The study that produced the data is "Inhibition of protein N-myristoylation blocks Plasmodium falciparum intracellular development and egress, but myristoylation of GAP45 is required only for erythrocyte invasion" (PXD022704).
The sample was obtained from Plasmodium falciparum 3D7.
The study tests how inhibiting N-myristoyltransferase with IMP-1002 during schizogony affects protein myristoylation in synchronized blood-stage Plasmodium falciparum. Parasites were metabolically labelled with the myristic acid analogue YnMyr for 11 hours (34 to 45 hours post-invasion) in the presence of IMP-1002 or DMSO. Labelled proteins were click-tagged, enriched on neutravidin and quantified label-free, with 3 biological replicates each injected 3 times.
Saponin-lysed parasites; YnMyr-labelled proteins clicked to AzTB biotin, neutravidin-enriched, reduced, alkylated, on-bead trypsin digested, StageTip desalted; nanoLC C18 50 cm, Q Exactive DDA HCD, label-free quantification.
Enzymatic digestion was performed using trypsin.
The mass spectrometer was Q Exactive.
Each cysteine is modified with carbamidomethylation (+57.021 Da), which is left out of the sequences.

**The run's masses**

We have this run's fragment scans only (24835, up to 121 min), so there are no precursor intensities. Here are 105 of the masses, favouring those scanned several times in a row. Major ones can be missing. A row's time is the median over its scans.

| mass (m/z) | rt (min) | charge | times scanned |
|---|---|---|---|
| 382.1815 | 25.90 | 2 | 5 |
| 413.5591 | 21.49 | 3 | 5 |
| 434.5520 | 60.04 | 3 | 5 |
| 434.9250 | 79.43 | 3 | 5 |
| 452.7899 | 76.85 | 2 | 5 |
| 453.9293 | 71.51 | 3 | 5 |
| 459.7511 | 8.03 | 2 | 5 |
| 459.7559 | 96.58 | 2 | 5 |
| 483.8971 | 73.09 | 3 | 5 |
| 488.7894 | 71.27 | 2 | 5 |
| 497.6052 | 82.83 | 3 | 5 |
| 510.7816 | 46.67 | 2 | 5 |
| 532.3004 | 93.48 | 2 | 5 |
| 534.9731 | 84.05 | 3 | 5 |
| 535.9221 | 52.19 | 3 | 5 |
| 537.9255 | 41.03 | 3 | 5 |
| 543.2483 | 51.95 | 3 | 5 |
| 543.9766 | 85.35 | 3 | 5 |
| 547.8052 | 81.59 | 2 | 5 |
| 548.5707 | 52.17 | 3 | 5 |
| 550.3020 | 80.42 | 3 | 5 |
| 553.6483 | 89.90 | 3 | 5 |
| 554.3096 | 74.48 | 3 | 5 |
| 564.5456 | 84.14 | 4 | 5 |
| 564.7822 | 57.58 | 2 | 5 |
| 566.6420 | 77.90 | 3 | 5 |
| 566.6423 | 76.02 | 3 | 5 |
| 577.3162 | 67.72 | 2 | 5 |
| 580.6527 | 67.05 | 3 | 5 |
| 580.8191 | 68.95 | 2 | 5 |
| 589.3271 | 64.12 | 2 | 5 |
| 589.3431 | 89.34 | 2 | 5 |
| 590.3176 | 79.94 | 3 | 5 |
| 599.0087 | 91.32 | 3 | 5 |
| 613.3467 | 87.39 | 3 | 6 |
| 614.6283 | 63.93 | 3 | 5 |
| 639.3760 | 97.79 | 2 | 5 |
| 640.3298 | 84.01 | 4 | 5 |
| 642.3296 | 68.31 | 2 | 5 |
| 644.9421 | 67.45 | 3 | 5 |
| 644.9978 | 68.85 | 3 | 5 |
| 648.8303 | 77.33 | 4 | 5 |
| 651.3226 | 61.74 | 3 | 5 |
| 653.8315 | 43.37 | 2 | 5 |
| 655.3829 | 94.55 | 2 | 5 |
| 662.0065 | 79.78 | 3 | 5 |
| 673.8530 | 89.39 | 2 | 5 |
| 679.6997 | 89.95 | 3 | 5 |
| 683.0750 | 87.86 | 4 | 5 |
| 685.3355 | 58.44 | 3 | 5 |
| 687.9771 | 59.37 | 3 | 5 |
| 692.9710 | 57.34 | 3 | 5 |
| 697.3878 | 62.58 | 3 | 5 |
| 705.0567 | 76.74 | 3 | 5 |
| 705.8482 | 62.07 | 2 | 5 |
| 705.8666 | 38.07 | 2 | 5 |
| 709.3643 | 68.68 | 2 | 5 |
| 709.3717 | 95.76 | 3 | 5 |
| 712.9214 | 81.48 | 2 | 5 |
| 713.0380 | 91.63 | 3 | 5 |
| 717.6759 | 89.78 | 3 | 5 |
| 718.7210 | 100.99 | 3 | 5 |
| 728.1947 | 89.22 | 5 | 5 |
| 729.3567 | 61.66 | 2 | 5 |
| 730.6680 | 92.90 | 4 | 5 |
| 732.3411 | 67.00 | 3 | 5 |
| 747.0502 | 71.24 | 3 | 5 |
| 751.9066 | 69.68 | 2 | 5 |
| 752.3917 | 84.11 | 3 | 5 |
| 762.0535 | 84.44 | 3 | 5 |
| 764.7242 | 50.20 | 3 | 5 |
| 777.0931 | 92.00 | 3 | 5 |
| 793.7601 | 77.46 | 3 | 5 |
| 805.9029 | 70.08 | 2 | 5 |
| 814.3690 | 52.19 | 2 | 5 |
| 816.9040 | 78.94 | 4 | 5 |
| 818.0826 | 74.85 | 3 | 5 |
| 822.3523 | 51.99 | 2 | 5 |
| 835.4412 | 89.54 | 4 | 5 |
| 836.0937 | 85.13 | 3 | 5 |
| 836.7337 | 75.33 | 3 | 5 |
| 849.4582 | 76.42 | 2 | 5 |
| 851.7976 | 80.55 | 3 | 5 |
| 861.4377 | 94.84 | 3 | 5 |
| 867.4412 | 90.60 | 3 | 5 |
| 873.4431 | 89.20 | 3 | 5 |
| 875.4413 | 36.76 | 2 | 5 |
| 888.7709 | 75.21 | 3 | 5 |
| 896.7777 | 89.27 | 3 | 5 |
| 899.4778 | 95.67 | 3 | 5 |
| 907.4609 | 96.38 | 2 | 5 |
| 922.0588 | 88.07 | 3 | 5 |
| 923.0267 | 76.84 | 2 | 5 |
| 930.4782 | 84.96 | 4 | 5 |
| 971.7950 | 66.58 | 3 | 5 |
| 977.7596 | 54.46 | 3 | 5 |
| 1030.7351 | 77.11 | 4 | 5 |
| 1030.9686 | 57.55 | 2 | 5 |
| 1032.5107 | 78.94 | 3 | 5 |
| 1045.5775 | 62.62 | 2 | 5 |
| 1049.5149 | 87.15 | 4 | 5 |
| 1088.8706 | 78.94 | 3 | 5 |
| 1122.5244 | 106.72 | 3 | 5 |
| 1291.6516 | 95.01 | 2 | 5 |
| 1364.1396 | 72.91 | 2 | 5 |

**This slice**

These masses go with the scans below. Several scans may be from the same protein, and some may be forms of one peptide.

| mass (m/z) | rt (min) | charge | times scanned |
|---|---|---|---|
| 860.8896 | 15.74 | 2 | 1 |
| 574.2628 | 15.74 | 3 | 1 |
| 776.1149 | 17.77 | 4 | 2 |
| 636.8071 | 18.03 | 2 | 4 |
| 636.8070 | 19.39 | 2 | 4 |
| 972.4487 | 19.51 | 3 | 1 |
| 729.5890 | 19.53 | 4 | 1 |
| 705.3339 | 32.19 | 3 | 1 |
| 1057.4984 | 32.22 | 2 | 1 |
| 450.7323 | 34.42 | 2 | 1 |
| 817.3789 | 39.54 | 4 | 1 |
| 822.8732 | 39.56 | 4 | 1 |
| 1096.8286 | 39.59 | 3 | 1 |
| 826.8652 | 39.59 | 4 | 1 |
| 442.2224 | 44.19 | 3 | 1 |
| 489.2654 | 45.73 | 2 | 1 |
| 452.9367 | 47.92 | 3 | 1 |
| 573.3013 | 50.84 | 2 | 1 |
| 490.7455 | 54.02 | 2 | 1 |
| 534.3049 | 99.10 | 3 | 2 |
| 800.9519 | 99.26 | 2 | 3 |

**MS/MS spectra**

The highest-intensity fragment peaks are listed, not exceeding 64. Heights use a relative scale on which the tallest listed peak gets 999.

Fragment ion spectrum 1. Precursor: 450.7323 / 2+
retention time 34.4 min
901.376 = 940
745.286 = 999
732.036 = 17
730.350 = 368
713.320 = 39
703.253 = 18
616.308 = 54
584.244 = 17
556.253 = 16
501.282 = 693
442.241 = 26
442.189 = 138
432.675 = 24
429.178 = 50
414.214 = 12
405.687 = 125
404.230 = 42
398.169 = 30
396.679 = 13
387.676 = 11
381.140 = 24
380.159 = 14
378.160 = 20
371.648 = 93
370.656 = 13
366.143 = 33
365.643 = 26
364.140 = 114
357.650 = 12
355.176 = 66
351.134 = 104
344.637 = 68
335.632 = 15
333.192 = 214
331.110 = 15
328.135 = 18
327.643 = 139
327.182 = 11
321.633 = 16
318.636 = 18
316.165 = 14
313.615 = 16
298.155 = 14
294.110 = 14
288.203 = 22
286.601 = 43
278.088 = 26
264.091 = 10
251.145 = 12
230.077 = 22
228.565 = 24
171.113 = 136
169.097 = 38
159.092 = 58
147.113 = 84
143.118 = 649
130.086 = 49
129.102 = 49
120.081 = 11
Fragment assignments:
y1: 147.113
y2: 333.192
y3: 404.230
y4: 501.282
y4^2+: 251.145
y5: 616.308
y6: 730.350
b2: 171.113
y1-18: 129.102
y1-17: 130.086
y2-17: 316.165
y6-17: 713.320
a2: 143.118
internal PA: 169.097
internal ND: 230.077
internal PAW: 355.176
internal NDPA: 398.169
imm W: 159.092
Likeliest peptide: GLNDPAWK
Match probability: 0.99

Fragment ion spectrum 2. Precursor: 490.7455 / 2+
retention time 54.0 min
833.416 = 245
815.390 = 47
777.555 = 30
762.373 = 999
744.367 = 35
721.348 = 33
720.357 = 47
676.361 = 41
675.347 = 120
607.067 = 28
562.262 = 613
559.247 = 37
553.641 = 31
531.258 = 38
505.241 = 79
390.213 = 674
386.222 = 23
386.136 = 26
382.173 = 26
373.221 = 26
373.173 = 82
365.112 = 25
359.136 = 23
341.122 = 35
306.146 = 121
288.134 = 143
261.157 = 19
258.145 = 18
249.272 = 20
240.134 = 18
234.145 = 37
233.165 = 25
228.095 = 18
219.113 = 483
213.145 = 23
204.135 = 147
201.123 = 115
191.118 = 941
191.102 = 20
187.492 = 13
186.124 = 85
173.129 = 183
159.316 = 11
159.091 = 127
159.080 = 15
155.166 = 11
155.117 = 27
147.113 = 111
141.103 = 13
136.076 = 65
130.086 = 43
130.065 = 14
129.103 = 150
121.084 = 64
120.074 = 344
Fragment assignments:
y1: 147.113
y2: 204.135
y3: 390.213
y4: 505.241
y5: 562.262
y6: 675.347
y7: 762.373
y8: 833.416
b2: 219.113
b3: 306.146
y1-18: 129.103
y1-17: 130.086
y2-18: 186.124
y7-18: 744.367
b3-18: 288.134
a2: 191.118
internal SL-28: 173.129
internal SL: 201.123
internal SLG-18: 240.134
internal SLG: 258.145
internal GDW: 359.136
internal SLGD: 373.173
imm W: 159.091
Likeliest peptide: FASLGDWGK
Match probability: 0.99

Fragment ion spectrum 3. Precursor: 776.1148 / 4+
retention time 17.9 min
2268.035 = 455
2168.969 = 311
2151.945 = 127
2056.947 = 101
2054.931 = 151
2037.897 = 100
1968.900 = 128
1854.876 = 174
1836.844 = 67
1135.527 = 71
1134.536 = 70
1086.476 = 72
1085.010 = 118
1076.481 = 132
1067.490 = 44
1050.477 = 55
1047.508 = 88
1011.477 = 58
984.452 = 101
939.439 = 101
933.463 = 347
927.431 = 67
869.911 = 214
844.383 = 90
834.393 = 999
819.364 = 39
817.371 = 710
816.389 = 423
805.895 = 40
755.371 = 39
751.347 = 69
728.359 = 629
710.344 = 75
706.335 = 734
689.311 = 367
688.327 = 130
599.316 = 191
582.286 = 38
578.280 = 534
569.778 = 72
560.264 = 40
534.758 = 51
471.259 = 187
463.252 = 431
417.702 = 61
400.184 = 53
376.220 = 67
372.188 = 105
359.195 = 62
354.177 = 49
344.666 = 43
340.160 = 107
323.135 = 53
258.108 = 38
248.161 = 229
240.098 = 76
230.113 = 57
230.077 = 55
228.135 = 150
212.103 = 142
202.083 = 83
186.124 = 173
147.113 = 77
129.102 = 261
Fragment assignments:
y1: 147.113
y2: 248.161
y3: 376.220
y4: 463.252
y5: 578.280
y6: 706.335
y7: 834.393
y7^2+: 417.702
y8: 933.463
y9: 1047.508
y10: 1134.536
b2: 186.124
b4: 372.188
b5: 471.259
b6: 599.316
b7: 728.359
b9: 939.439
b11^2+: 569.778
b14^2+: 755.371
b15^2+: 805.895
b16^2+: 869.911
b17^2+: 927.431
b18^2+: 984.452
b19: 2054.931
b20: 2168.969
b20^2+: 1085.010
b21: 2268.035
y1-18: 129.102
y3-17: 359.195
y5-18: 560.264
y6-18: 688.327
y6-17: 689.311
y6-18^2+: 344.666
y7-18: 816.389
y7-17: 817.371
b4-18: 354.177
b6-17: 582.286
b7-18: 710.344
b10-17: 1050.477
b17-17: 1836.844
b19-17: 2037.897
b20-17: 2151.945
b20-17^2+: 1076.481
internal NS: 202.083
internal PN: 212.103
internal VQ: 228.135
internal N(+0.98)N: 230.077
internal TQ: 230.113
internal QE-18: 240.098
internal QE: 258.108
internal PNQ: 340.160
Likeliest peptide: GKGEVQEPNQANKETQN(+0.98)NSNVQQDSQTK
Match probability: 0.80
Runners-up: GKGEVQEPNQANKETQNN(+0.98)SNVQQDSQTK (0.10); GKGEVQEPNQANKETQ(+0.98)NNSNVQQDSQTK (0.05)
These differ only in where the modification sits.

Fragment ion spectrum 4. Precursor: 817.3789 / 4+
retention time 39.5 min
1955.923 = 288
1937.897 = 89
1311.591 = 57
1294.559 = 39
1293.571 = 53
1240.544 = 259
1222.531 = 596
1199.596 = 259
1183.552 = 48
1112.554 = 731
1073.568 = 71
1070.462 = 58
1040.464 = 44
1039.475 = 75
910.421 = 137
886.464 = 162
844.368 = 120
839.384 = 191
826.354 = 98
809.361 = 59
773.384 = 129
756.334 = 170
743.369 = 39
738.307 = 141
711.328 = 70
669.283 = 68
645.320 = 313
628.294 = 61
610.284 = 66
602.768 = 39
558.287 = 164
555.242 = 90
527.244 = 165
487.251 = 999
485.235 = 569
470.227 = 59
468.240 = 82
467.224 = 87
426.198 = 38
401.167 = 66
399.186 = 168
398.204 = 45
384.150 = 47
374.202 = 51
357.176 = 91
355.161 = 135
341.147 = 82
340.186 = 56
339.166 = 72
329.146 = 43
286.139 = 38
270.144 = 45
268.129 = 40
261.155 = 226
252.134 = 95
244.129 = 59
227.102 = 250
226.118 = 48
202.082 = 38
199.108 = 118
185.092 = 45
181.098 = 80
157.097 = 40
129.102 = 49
Fragment assignments:
y2: 261.155
y4: 487.251
y4^2+: 244.129
y5: 558.287
y6: 645.320
y7: 773.384
y8: 886.464
y10: 1112.554
y11: 1199.596
y18: 1955.923
b2: 185.092
b3: 286.139
b4: 357.176
b5: 485.235
b7: 711.328
b8: 839.384
b9: 910.421
b10: 1039.475
b12: 1240.544
b13: 1311.591
y1-18: 129.102
y4-17: 470.227
y6-17: 628.294
y18-18: 1937.897
b3-18: 268.129
b4-18: 339.166
b5-18: 467.224
b12-18: 1222.531
b13-18: 1293.571
b13-17: 1294.559
a2: 157.097
internal PT-18: 181.098
internal PT: 199.108
internal NS: 202.082
internal QP: 226.118
internal PE: 227.102
internal PTA-18: 252.134
internal PTA: 270.144
internal EQA: 329.146
internal PEL: 340.186
internal PEN: 341.147
internal QPE: 355.161
internal PTAQ: 398.204
internal PTAE: 399.186
internal AQPE: 426.198
internal PTAEQ: 527.244
internal PEQAE: 555.242
internal PEQAEN: 669.283
Likeliest peptide: SPTAQPEQAENSAPTAEQTESPELQSAPENK
Match probability: 0.99

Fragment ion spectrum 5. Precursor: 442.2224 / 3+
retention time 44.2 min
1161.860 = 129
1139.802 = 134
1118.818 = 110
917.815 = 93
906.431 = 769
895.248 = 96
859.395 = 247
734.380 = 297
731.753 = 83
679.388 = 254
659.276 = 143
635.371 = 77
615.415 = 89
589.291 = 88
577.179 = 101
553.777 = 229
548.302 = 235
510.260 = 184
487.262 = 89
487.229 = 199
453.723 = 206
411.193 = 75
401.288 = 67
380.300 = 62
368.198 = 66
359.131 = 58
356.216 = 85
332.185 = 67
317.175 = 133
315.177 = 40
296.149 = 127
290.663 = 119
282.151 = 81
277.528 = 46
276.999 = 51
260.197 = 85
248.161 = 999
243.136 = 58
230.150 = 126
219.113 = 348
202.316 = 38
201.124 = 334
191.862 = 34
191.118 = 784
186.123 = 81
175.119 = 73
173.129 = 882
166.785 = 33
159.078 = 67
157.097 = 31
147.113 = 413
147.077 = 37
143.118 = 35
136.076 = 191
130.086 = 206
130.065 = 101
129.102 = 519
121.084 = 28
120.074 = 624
Against scan 2, this peptide measures about 344.17 Da heavier. Shared peaks include that scan's b2 and y1. Moved by the same mass: that scan's y2 to 548.302 (y5 here), y3 to 734.380 (y6 here), y5 to 906.431 (y8 here).
Fragment assignments:
y1: 147.113
y2: 248.161
y5: 548.302
y6: 734.380
y8: 906.431
y8^2+: 453.723
y9^2+: 510.260
y10^2+: 553.777
y11^2+: 589.291
b2: 219.113
y1-18: 129.102
y1-17: 130.086
y2-18: 230.150
a2: 191.118
internal AS: 159.078
internal SL-28: 173.129
internal GK: 186.123
internal SL: 201.124
internal DWGK: 487.229
Likeliest peptide: FASLGDWGKDTK
Match probability: 0.99

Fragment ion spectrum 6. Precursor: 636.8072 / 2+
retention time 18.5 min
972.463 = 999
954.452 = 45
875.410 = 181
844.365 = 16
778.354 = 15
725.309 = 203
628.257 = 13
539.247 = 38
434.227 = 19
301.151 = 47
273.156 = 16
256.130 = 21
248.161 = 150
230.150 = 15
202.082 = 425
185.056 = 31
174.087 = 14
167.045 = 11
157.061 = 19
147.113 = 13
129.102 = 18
Fragment assignments:
y1: 147.113
y2: 248.161
y4: 434.227
y7: 778.354
y8: 875.410
y9: 972.463
b2: 202.082
b3: 301.151
y1-18: 129.102
y2-18: 230.150
y9-18: 954.452
b2-17: 185.056
a2: 174.087
a3: 273.156
internal PPTQD: 539.247
internal PTQDAD: 628.257
Likeliest peptide: SNVPPTQDADTK
Match probability: 0.99

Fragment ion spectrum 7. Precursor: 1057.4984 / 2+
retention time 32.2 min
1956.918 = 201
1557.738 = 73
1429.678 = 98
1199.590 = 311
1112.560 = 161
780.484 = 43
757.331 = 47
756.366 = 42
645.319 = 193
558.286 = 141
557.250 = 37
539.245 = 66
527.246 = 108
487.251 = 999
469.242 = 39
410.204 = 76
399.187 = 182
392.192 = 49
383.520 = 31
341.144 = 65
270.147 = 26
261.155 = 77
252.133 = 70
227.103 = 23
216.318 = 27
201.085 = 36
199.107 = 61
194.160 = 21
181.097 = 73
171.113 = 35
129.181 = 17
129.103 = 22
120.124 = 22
Relative to scan 4, this peptide measures about 1152.50 Da lighter. Recurring here: scan 4's y2, y4, y5, y6, y10 and y11.
Fragment assignments:
y2: 261.155
y4: 487.251
y5: 558.286
y6: 645.319
y10: 1112.560
y11: 1199.590
y13: 1429.678
y14: 1557.738
b6: 557.250
y1-18: 129.103
y4-18: 469.242
b5-18: 410.204
b6-18: 539.245
internal PT-28: 171.113
internal PT-18: 181.097
internal PT: 199.107
internal AE: 201.085
internal PE: 227.103
internal PEN: 341.144
internal PTAE: 399.187
internal PTAEQ: 527.246
Likeliest peptide: SAPTAEQTESPELQSAPENK
Match probability: 0.90

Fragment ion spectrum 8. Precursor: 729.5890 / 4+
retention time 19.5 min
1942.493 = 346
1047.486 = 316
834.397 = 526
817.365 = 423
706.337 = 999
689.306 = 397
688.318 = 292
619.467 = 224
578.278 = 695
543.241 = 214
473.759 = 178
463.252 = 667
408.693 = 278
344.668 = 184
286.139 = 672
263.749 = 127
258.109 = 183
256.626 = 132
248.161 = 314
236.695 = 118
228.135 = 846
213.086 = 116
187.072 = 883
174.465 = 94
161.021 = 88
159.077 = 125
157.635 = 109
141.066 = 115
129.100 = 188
Fragment assignments:
y2: 248.161
y4: 463.252
y5: 578.278
y6: 706.337
y7: 834.397
b2: 187.072
b3: 286.139
b5: 543.241
y6-17: 689.306
y6-18^2+: 344.668
y7-17: 817.365
y7-18^2+: 408.693
a2: 159.077
internal VQ: 228.135
internal QE: 258.109
Likeliest peptide: GEVQEPNQANKETQNNSNVQQDSQTK
Match probability: 0.90

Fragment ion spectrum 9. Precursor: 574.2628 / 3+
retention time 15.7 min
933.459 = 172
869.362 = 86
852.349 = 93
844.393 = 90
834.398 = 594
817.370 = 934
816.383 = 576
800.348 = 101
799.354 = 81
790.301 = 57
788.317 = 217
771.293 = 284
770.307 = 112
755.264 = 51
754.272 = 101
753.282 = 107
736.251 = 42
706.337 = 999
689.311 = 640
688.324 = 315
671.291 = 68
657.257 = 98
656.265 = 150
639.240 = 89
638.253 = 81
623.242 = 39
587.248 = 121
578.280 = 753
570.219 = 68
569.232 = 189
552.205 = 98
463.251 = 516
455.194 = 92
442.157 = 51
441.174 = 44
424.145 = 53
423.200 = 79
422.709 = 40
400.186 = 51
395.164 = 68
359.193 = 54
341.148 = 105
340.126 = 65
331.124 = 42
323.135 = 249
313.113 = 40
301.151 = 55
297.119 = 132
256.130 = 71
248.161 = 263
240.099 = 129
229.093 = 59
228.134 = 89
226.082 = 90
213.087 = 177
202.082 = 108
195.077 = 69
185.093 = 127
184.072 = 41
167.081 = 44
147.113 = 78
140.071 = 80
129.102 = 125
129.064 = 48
Compared with scan 8, this peptide measures about 1194.56 Da lighter. Shared peaks include scan 8's y2, y4, y5, y6 and y7.
Fragment assignments:
y1: 147.113
y2: 248.161
y4: 463.251
y5: 578.280
y6: 706.337
y7: 834.398
y8: 933.459
b5: 587.248
b7: 788.317
y1-18: 129.102
y3-17: 359.193
y6-18: 688.324
y6-17: 689.311
y7-18: 816.383
y7-17: 817.370
b2-18: 213.087
b3-18: 341.148
b5-18: 569.232
b5-17: 570.219
b6-18: 656.265
b7-18: 770.307
b7-17: 771.293
internal NS-18: 184.072
internal NS: 202.082
internal VQ: 228.134
internal NN: 229.093
internal SNV: 301.151
internal QDS-18: 313.113
internal QDS: 331.124
Likeliest peptide: ETQNNSNVQQDSQTK
Match probability: 0.99

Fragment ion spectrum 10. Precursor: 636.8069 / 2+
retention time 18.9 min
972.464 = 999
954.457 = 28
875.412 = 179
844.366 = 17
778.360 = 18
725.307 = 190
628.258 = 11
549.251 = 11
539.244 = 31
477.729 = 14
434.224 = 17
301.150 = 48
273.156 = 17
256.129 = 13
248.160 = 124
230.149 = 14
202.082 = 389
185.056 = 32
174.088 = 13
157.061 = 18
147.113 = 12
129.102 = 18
Same precursor as scan 6 and at about the same time. Shared peaks include that scan's b2, b3, y1, y2, y4, y7, y8 and y9.
Fragment assignments:
y1: 147.113
y2: 248.160
y4: 434.224
y5: 549.251
y7: 778.360
y8: 875.412
y9: 972.464
b2: 202.082
b3: 301.150
y1-18: 129.102
y2-18: 230.149
y9-18: 954.457
y9-18^2+: 477.729
b2-17: 185.056
a2: 174.088
a3: 273.156
internal PPTQD: 539.244
internal PTQDAD: 628.258
Likeliest peptide: SNVPPTQDADTK
Match probability: 0.99

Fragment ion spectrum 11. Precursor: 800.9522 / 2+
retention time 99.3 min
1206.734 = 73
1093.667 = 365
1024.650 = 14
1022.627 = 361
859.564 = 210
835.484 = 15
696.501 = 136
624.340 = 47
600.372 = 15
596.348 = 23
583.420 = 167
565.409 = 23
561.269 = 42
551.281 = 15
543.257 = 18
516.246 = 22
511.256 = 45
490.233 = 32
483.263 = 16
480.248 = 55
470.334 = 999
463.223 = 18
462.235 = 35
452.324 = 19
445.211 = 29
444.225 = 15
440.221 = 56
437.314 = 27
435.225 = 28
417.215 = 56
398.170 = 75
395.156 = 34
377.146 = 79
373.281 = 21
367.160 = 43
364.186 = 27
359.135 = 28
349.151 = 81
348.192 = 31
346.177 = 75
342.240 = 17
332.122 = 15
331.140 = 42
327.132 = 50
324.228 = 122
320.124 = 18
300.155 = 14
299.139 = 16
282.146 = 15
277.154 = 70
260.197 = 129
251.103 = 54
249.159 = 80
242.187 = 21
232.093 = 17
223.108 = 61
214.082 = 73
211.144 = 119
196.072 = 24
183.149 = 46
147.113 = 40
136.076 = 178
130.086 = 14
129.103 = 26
Fragment assignments:
y1: 147.113
y2: 260.197
y3: 373.281
y4: 470.334
y5: 583.420
y6: 696.501
y7: 859.564
y8: 1022.627
y9: 1093.667
b3: 232.093
b4: 395.156
y1-18: 129.103
y1-17: 130.086
y2-18: 242.187
y4-18: 452.324
b3-18: 214.082
b4-18: 377.146
b5-18: 490.233
b6-18: 561.269
a4: 367.160
internal LP-28: 183.149
internal LP: 211.144
internal SY-28: 223.108
internal YL-28: 249.159
internal SY: 251.103
internal YL: 277.154
internal YY-28: 299.139
internal LLP: 324.228
internal YY: 327.132
internal SYL-18: 346.177
internal YLA: 348.192
internal SYL: 364.186
internal AYY: 398.170
internal SYLA: 435.225
internal LLPL: 437.314
internal YYL: 440.221
internal YLAY: 511.256
imm Y: 136.076
Likeliest peptide: GSSYLAYYLLPLLK
Match probability: 0.99

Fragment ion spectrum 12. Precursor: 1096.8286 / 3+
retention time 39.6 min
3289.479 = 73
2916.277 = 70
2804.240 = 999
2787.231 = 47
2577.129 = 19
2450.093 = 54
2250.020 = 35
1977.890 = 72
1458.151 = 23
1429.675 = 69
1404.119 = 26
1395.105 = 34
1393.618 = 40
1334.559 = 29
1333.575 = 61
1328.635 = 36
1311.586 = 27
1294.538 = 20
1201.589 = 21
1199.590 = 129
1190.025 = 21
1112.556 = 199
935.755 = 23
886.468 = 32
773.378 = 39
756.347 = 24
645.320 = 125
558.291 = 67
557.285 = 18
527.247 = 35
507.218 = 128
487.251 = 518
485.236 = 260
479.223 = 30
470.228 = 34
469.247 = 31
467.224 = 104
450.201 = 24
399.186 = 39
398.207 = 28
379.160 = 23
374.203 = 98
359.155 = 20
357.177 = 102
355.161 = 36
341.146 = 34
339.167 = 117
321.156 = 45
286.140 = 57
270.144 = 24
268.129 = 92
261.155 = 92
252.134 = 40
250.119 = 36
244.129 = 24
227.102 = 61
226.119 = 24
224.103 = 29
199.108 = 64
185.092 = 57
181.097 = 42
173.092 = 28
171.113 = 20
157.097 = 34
Fragment assignments: none made
Likeliest peptide: unidentified

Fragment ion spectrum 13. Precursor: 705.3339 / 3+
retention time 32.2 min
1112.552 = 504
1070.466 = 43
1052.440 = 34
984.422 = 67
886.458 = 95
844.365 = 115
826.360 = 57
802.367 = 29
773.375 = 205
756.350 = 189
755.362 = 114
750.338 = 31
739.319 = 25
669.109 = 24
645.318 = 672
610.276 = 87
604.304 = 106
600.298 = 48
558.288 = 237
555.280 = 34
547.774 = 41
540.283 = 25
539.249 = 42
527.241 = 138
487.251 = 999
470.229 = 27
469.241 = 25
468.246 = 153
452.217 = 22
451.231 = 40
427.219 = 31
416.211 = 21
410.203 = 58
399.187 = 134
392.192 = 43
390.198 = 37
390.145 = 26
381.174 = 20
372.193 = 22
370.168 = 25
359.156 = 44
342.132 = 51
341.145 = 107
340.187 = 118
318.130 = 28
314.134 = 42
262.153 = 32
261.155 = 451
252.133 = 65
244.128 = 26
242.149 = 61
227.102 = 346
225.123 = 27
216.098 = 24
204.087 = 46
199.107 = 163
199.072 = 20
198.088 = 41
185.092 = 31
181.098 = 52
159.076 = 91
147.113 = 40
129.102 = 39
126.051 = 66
Same neutral mass as scan 7, at another charge and at about the same time. Recurring here: that scan's y2, y4, y5, y6 and y10.
Fragment assignments:
y1: 147.113
y2: 261.155
y3: 390.198
y4: 487.251
y4^2+: 244.128
y5: 558.288
y6: 645.318
y7: 773.375
y8: 886.458
y10: 1112.552
y11^2+: 600.298
b2: 159.076
y1-18: 129.102
y4-18: 469.241
y4-17: 470.229
y5-18: 540.283
y7-18: 755.362
y7-17: 756.350
y10-18^2+: 547.774
b5-18: 410.203
b6-18: 539.249
b10-18: 984.422
internal PT-18: 181.098
internal SP: 185.092
internal QS-18: 198.088
internal PT: 199.107
internal QS: 216.098
internal PE: 227.102
internal LQ: 242.149
internal ESP: 314.134
internal TES: 318.130
internal PEL: 340.187
internal PEN: 341.145
internal EQT: 359.156
internal PTAE: 399.187
internal SPEL: 427.219
internal PELQ: 468.246
internal PTAEQ: 527.241
internal PELQS: 555.280
Likeliest peptide: SAPTAEQTESPELQSAPENK
Match probability: 0.99

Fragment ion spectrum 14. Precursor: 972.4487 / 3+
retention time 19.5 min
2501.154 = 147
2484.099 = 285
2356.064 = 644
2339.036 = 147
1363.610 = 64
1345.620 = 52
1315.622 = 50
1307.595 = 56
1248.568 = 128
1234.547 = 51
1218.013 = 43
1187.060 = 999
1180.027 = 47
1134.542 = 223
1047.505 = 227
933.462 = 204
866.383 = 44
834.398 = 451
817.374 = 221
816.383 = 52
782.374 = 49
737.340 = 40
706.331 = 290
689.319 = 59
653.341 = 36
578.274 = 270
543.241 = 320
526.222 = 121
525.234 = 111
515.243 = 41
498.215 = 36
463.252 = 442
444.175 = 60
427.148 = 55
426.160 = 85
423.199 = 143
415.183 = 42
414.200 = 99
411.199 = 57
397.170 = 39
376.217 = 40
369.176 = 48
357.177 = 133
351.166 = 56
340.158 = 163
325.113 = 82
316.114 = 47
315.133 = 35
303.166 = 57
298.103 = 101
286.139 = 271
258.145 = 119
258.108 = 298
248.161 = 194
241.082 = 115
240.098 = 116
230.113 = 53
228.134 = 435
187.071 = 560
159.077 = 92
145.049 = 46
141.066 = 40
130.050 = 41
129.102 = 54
The same neutral mass as scan 8, at another charge and at about the same time. Shared peaks include that scan's b2, b3, b5, y2, y4, y5, y6 and y7.
Fragment assignments:
y2: 248.161
y3: 376.217
y4: 463.252
y5: 578.274
y6: 706.331
y7: 834.398
y8: 933.462
y9: 1047.505
y10: 1134.542
y11: 1248.568
y21^2+: 1187.060
y23^2+: 1315.622
b2: 187.071
b3: 286.139
b4: 414.200
b5: 543.241
y1-18: 129.102
y6-17: 689.319
y7-18: 816.383
y7-17: 817.374
y9-18^2+: 515.243
y12-17: 1345.620
y13-17^2+: 737.340
y21-17: 2356.064
y22-18: 2484.099
b4-17: 397.170
b5-18: 525.234
b5-17: 526.222
b12-17: 1307.595
a2: 159.077
a3: 258.145
internal VQ: 228.134
internal TQ: 230.113
internal QE-18: 240.098
internal QE: 258.108
internal EVQ: 357.177
internal PNQA: 411.199
internal PNQANK: 653.341
Likeliest peptide: GEVQEPNQANKETQNNSNVQQDSQTK
Match probability: 0.99

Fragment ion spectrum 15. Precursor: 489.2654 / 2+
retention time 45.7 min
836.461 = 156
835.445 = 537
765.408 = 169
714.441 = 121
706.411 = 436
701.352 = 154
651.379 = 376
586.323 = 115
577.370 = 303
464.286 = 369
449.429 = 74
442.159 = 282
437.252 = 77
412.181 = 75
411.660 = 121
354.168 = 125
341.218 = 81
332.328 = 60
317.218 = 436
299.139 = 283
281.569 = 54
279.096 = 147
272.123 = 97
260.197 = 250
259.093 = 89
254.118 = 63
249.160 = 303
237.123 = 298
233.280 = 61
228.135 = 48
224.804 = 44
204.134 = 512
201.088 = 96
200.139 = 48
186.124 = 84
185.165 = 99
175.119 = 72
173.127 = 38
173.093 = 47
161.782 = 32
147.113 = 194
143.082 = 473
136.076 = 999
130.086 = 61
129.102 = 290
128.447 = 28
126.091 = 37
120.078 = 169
Fragment assignments:
y1: 147.113
y2: 204.134
y3: 317.218
y4: 464.286
y5: 577.370
y6: 706.411
b2: 143.082
b3: 272.123
y1-18: 129.102
y1-17: 130.086
y2-18: 186.124
internal AE-28: 173.093
internal AE: 201.088
internal EE: 259.093
imm F: 120.078
Likeliest peptide: AAEELFIGK
Match probability: 0.90

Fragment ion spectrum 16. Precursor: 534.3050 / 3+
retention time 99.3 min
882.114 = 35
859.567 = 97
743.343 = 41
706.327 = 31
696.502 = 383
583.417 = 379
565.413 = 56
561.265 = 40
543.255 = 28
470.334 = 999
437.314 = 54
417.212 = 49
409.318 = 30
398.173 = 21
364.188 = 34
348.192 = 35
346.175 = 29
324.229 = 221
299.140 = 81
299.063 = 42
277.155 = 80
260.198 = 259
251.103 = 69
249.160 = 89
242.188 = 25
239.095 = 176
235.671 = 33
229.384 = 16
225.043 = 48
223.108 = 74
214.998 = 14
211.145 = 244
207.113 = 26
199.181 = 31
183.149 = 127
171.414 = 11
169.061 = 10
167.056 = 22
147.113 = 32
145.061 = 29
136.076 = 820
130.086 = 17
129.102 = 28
The same neutral mass as scan 11, at another charge and at about the same time. The peaks in common include scan 11's y1, y2, y4, y5, y6 and y7.
Fragment assignments:
y1: 147.113
y2: 260.198
y4: 470.334
y4^2+: 235.671
y5: 583.417
y6: 696.502
y7: 859.567
b2: 145.061
y1-18: 129.102
y1-17: 130.086
y2-18: 242.188
b6-18: 561.265
internal LP-28: 183.149
internal LP: 211.145
internal SY-28: 223.108
internal YL-28: 249.160
internal SY: 251.103
internal YL: 277.155
internal LLP: 324.229
internal SYL-18: 346.175
internal YLA: 348.192
internal SYL: 364.188
internal AYY: 398.173
internal LLPL: 437.314
imm Y: 136.076
Likeliest peptide: GSSYLAYYLLPLLK
Match probability: 0.99

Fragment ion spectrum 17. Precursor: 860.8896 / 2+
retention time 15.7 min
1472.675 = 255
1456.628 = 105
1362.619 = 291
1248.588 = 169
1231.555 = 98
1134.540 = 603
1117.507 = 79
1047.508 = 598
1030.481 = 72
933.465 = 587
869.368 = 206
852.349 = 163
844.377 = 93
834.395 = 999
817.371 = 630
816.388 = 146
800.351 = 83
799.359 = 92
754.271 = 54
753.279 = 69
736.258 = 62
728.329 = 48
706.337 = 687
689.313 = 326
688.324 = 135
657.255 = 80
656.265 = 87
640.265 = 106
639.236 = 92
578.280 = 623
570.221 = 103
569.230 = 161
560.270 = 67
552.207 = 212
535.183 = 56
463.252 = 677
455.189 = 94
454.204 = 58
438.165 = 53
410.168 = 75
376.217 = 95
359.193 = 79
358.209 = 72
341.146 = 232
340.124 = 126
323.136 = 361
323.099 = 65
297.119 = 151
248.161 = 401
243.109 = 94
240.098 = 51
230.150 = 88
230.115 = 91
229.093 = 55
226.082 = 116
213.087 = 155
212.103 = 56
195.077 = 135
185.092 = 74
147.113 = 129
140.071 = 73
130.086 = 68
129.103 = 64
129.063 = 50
The same neutral mass as scan 9, at another charge and at about the same time. The peaks in common include that scan's y1, y2, y4, y5, y6, y7 and y8.
Fragment assignments:
y1: 147.113
y2: 248.161
y3: 376.217
y4: 463.252
y5: 578.280
y6: 706.337
y7: 834.395
y8: 933.465
y9: 1047.508
y10: 1134.540
y11: 1248.588
y12: 1362.619
y1-18: 129.103
y1-17: 130.086
y2-18: 230.150
y3-18: 358.209
y3-17: 359.193
y5-18: 560.270
y6-18: 688.324
y6-17: 689.313
y7-18: 816.388
y7-17: 817.371
y9-17: 1030.481
y10-17: 1117.507
y11-17: 1231.555
y13-18: 1472.675
b2-18: 213.087
b3-18: 341.146
b4-18: 455.189
b5-18: 569.230
b5-17: 570.221
b6-18: 656.265
b8-18: 869.368
internal TQ-18: 212.103
internal NN: 229.093
internal TQ: 230.115
internal QN: 243.109
Likeliest peptide: ETQNNSNVQQDSQTK
Match probability: 0.99

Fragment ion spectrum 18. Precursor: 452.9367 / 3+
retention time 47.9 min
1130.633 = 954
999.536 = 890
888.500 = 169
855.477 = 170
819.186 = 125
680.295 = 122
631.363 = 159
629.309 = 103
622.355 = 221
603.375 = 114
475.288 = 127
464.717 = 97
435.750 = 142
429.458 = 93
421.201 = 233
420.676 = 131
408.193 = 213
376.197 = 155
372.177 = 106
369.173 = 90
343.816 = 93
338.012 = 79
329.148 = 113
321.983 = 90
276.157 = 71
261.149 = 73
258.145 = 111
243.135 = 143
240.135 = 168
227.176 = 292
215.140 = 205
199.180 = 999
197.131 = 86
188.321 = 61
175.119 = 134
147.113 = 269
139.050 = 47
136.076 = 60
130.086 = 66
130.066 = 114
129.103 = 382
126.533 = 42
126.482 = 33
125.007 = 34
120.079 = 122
Fragment assignments:
y1: 147.113
y2: 276.157
y5: 631.363
y7: 888.500
y9: 1130.633
y10^2+: 622.355
b2: 227.176
b7: 855.477
y1-18: 129.103
y1-17: 130.086
y2-18: 258.145
y2-17^2+: 130.066
y7-18^2+: 435.750
y8-18: 999.536
a2: 199.180
internal LE-28: 215.140
internal LE: 243.135
internal LEE: 372.177
Likeliest peptide: LLLEEKEILEK
Match probability: 0.99

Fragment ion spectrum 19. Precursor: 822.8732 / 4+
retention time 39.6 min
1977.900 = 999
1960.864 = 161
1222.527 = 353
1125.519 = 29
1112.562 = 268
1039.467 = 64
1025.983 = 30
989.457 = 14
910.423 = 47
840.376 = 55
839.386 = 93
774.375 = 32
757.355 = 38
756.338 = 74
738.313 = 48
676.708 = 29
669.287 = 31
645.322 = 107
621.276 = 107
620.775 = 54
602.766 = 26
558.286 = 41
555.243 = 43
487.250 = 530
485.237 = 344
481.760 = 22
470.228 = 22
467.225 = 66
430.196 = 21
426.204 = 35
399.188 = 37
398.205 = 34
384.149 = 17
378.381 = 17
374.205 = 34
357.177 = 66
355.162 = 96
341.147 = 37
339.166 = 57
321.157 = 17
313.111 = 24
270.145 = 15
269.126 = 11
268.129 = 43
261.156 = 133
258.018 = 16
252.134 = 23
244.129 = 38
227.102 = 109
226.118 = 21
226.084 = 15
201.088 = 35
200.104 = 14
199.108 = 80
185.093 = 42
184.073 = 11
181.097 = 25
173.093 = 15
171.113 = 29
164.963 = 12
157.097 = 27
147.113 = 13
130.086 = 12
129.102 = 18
Fragment assignments:
y1: 147.113
y2: 261.156
y4: 487.250
y4^2+: 244.129
y5: 558.286
y6: 645.322
y10: 1112.562
y18: 1977.900
y18^2+: 989.457
y21^2+: 1125.519
b2: 185.093
b4: 357.177
b5: 485.237
b8: 839.386
b9: 910.423
b10: 1039.467
b19: 1960.864
y1-18: 129.102
y1-17: 130.086
y4-17: 470.228
b3-18: 268.129
b4-18: 339.166
b5-18: 467.225
b12-18: 1222.527
a2: 157.097
internal PT-28: 171.113
internal TA: 173.093
internal PT-18: 181.097
internal PT: 199.108
internal AQ: 200.104
internal AE: 201.088
internal QP: 226.118
internal PE: 227.102
internal PTA-18: 252.134
internal PTA: 270.145
internal PEN: 341.147
internal QPE: 355.162
internal PTAQ: 398.205
internal PEQAE: 555.243
internal PEQAEN: 669.287
Likeliest peptide: SPTAQPEQAENSAPTAEQTESPELQSAPENK, carrying a sodium ion in place of a proton (+21.982 Da) at an undetermined site
Match probability: 0.40
Runners-up: none of these (0.60)

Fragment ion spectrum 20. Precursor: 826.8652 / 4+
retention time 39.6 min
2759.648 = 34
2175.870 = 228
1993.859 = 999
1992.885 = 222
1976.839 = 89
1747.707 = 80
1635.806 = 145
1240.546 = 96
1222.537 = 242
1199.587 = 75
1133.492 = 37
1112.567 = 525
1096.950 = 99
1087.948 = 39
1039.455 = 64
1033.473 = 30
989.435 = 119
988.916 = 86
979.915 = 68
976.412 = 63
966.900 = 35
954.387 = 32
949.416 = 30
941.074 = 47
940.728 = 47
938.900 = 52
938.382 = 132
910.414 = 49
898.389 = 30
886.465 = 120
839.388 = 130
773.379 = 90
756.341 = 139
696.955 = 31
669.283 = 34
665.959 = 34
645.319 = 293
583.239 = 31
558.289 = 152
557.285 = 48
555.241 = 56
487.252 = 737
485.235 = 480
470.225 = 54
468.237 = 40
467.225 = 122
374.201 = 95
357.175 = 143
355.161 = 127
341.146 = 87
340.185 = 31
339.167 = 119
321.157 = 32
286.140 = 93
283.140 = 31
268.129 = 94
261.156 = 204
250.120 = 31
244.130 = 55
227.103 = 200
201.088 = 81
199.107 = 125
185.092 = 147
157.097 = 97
Against scan 4, this peptide measures about 37.95 Da heavier. Recurring here: scan 4's y4, y4^2+, y5, y6, y7, y8, y10 and y11. Moved by the same mass: scan 4's y18 to 1993.859.
Fragment assignments:
y2: 261.156
y4: 487.252
y4^2+: 244.130
y5: 558.289
y6: 645.319
y7: 773.379
y8: 886.465
y10: 1112.567
y11: 1199.587
y16^2+: 898.389
y18: 1993.859
y21^2+: 1133.492
b2: 185.092
b3: 286.140
b4: 357.175
b5: 485.235
b8: 839.388
b12: 1240.546
b17: 1747.707
y4-17: 470.225
y18-17^2+: 988.916
b3-18: 268.129
b4-18: 339.167
b5-18: 467.225
b12-18: 1222.537
b21-17: 2175.870
a2: 157.097
internal PT: 199.107
internal AE: 201.088
internal PE: 227.103
internal PEL: 340.185
internal PEN: 341.146
internal QPE: 355.161
internal PEQAE: 555.241
internal PEQAEN: 669.283
Likeliest peptide: SPTAQPEQAENSAPTAEQTESPELQSAPENK with a calcium ion in place of two protons (+37.947 Da); the site is not settled
Match probability: 0.90

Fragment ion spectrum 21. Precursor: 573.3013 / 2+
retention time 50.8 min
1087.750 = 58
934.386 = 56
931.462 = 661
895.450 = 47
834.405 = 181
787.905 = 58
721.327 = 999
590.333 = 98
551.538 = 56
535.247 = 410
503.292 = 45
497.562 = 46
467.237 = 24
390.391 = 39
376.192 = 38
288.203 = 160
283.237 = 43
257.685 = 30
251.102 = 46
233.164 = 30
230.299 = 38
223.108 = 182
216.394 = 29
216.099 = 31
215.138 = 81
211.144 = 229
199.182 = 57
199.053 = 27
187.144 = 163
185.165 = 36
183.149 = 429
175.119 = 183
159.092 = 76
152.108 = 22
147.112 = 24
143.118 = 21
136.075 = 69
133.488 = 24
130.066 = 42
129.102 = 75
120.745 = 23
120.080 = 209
Fragment assignments:
y1: 175.119
y5: 535.247
y6: 721.327
y7: 834.405
y8: 931.462
b2: 215.138
a2: 187.144
internal PL-28: 183.149
internal PL: 211.144
imm W: 159.092
Likeliest peptide: LTPLWGSTDR
Match probability: 0.99

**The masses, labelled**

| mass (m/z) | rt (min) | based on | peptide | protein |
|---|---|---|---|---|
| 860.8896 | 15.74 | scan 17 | ETQNNSNVQQDSQTK | MSP2 |
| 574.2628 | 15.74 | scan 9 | ETQNNSNVQQDSQTK | MSP2 |
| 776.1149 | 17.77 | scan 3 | GKGEVQEPNQANKETQN(+0.98)NSNVQQDSQTK (site uncertain) | MSP2 |
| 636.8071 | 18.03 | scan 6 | SNVPPTQDADTK | MSP2 |
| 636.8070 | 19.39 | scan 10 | SNVPPTQDADTK | MSP2 |
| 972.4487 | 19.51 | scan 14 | GEVQEPNQANKETQNNSNVQQDSQTK | MSP2 |
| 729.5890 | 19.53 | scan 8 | GEVQEPNQANKETQNNSNVQQDSQTK | MSP2 |
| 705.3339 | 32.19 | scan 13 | SAPTAEQTESPELQSAPENK | MSP2 |
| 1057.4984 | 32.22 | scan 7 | SAPTAEQTESPELQSAPENK | MSP2 |
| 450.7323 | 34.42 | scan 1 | GLNDPAWK | GAP50 |
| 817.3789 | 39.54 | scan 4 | SPTAQPEQAENSAPTAEQTESPELQSAPENK | MSP2 |
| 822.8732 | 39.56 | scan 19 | SPTAQPEQAENSAPTAEQTESPELQSAPENK + a sodium ion in place of a proton (+21.982 Da) (site open) (only a guess) | MSP2, if the peptide is right |
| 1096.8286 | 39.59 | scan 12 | unknown | - |
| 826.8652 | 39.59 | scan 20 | SPTAQPEQAENSAPTAEQTESPELQSAPENK and a calcium ion in place of two protons (+37.947 Da), position not fixed by the fragments | MSP2 |
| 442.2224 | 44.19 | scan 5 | FASLGDWGKDTK | GAP50 |
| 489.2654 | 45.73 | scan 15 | AAEELFIGK | ATP-dependent zinc metalloprotease FTSH, putative (Q8IIH1) |
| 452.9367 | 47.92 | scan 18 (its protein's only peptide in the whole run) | LLLEEKEILEK | Cytochrome c oxidase subunit ApiCOX30, putative (Q8I2Z5) (rests on one peptide) |
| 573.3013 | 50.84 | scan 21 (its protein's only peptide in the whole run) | LTPLWGSTDR | AP2 domain transcription factor, putative (Q8IIS4) (rests on one peptide) |
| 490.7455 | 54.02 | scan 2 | FASLGDWGK | GAP50 |
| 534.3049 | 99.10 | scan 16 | GSSYLAYYLLPLLK | GAP50 |
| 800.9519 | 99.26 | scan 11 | GSSYLAYYLLPLLK | GAP50 |

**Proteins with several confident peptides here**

- Scans 1, 2, 5, 11 and 16: 4 peptides of Glideosome-associated protein 50 (GAP50, Q8I2X3). These scans cover residues 29-40, 74-81 and 232-245 of its 396 residues.
- Scans 3, 4, 6, 7, 8, 9, 10, 13, 14, 17 and 20: 6 peptides of Merozoite surface protein 2 (MSP2, P50498). These scans cover residues 133-203 of its 272 residues. Scan 19 may belong here too.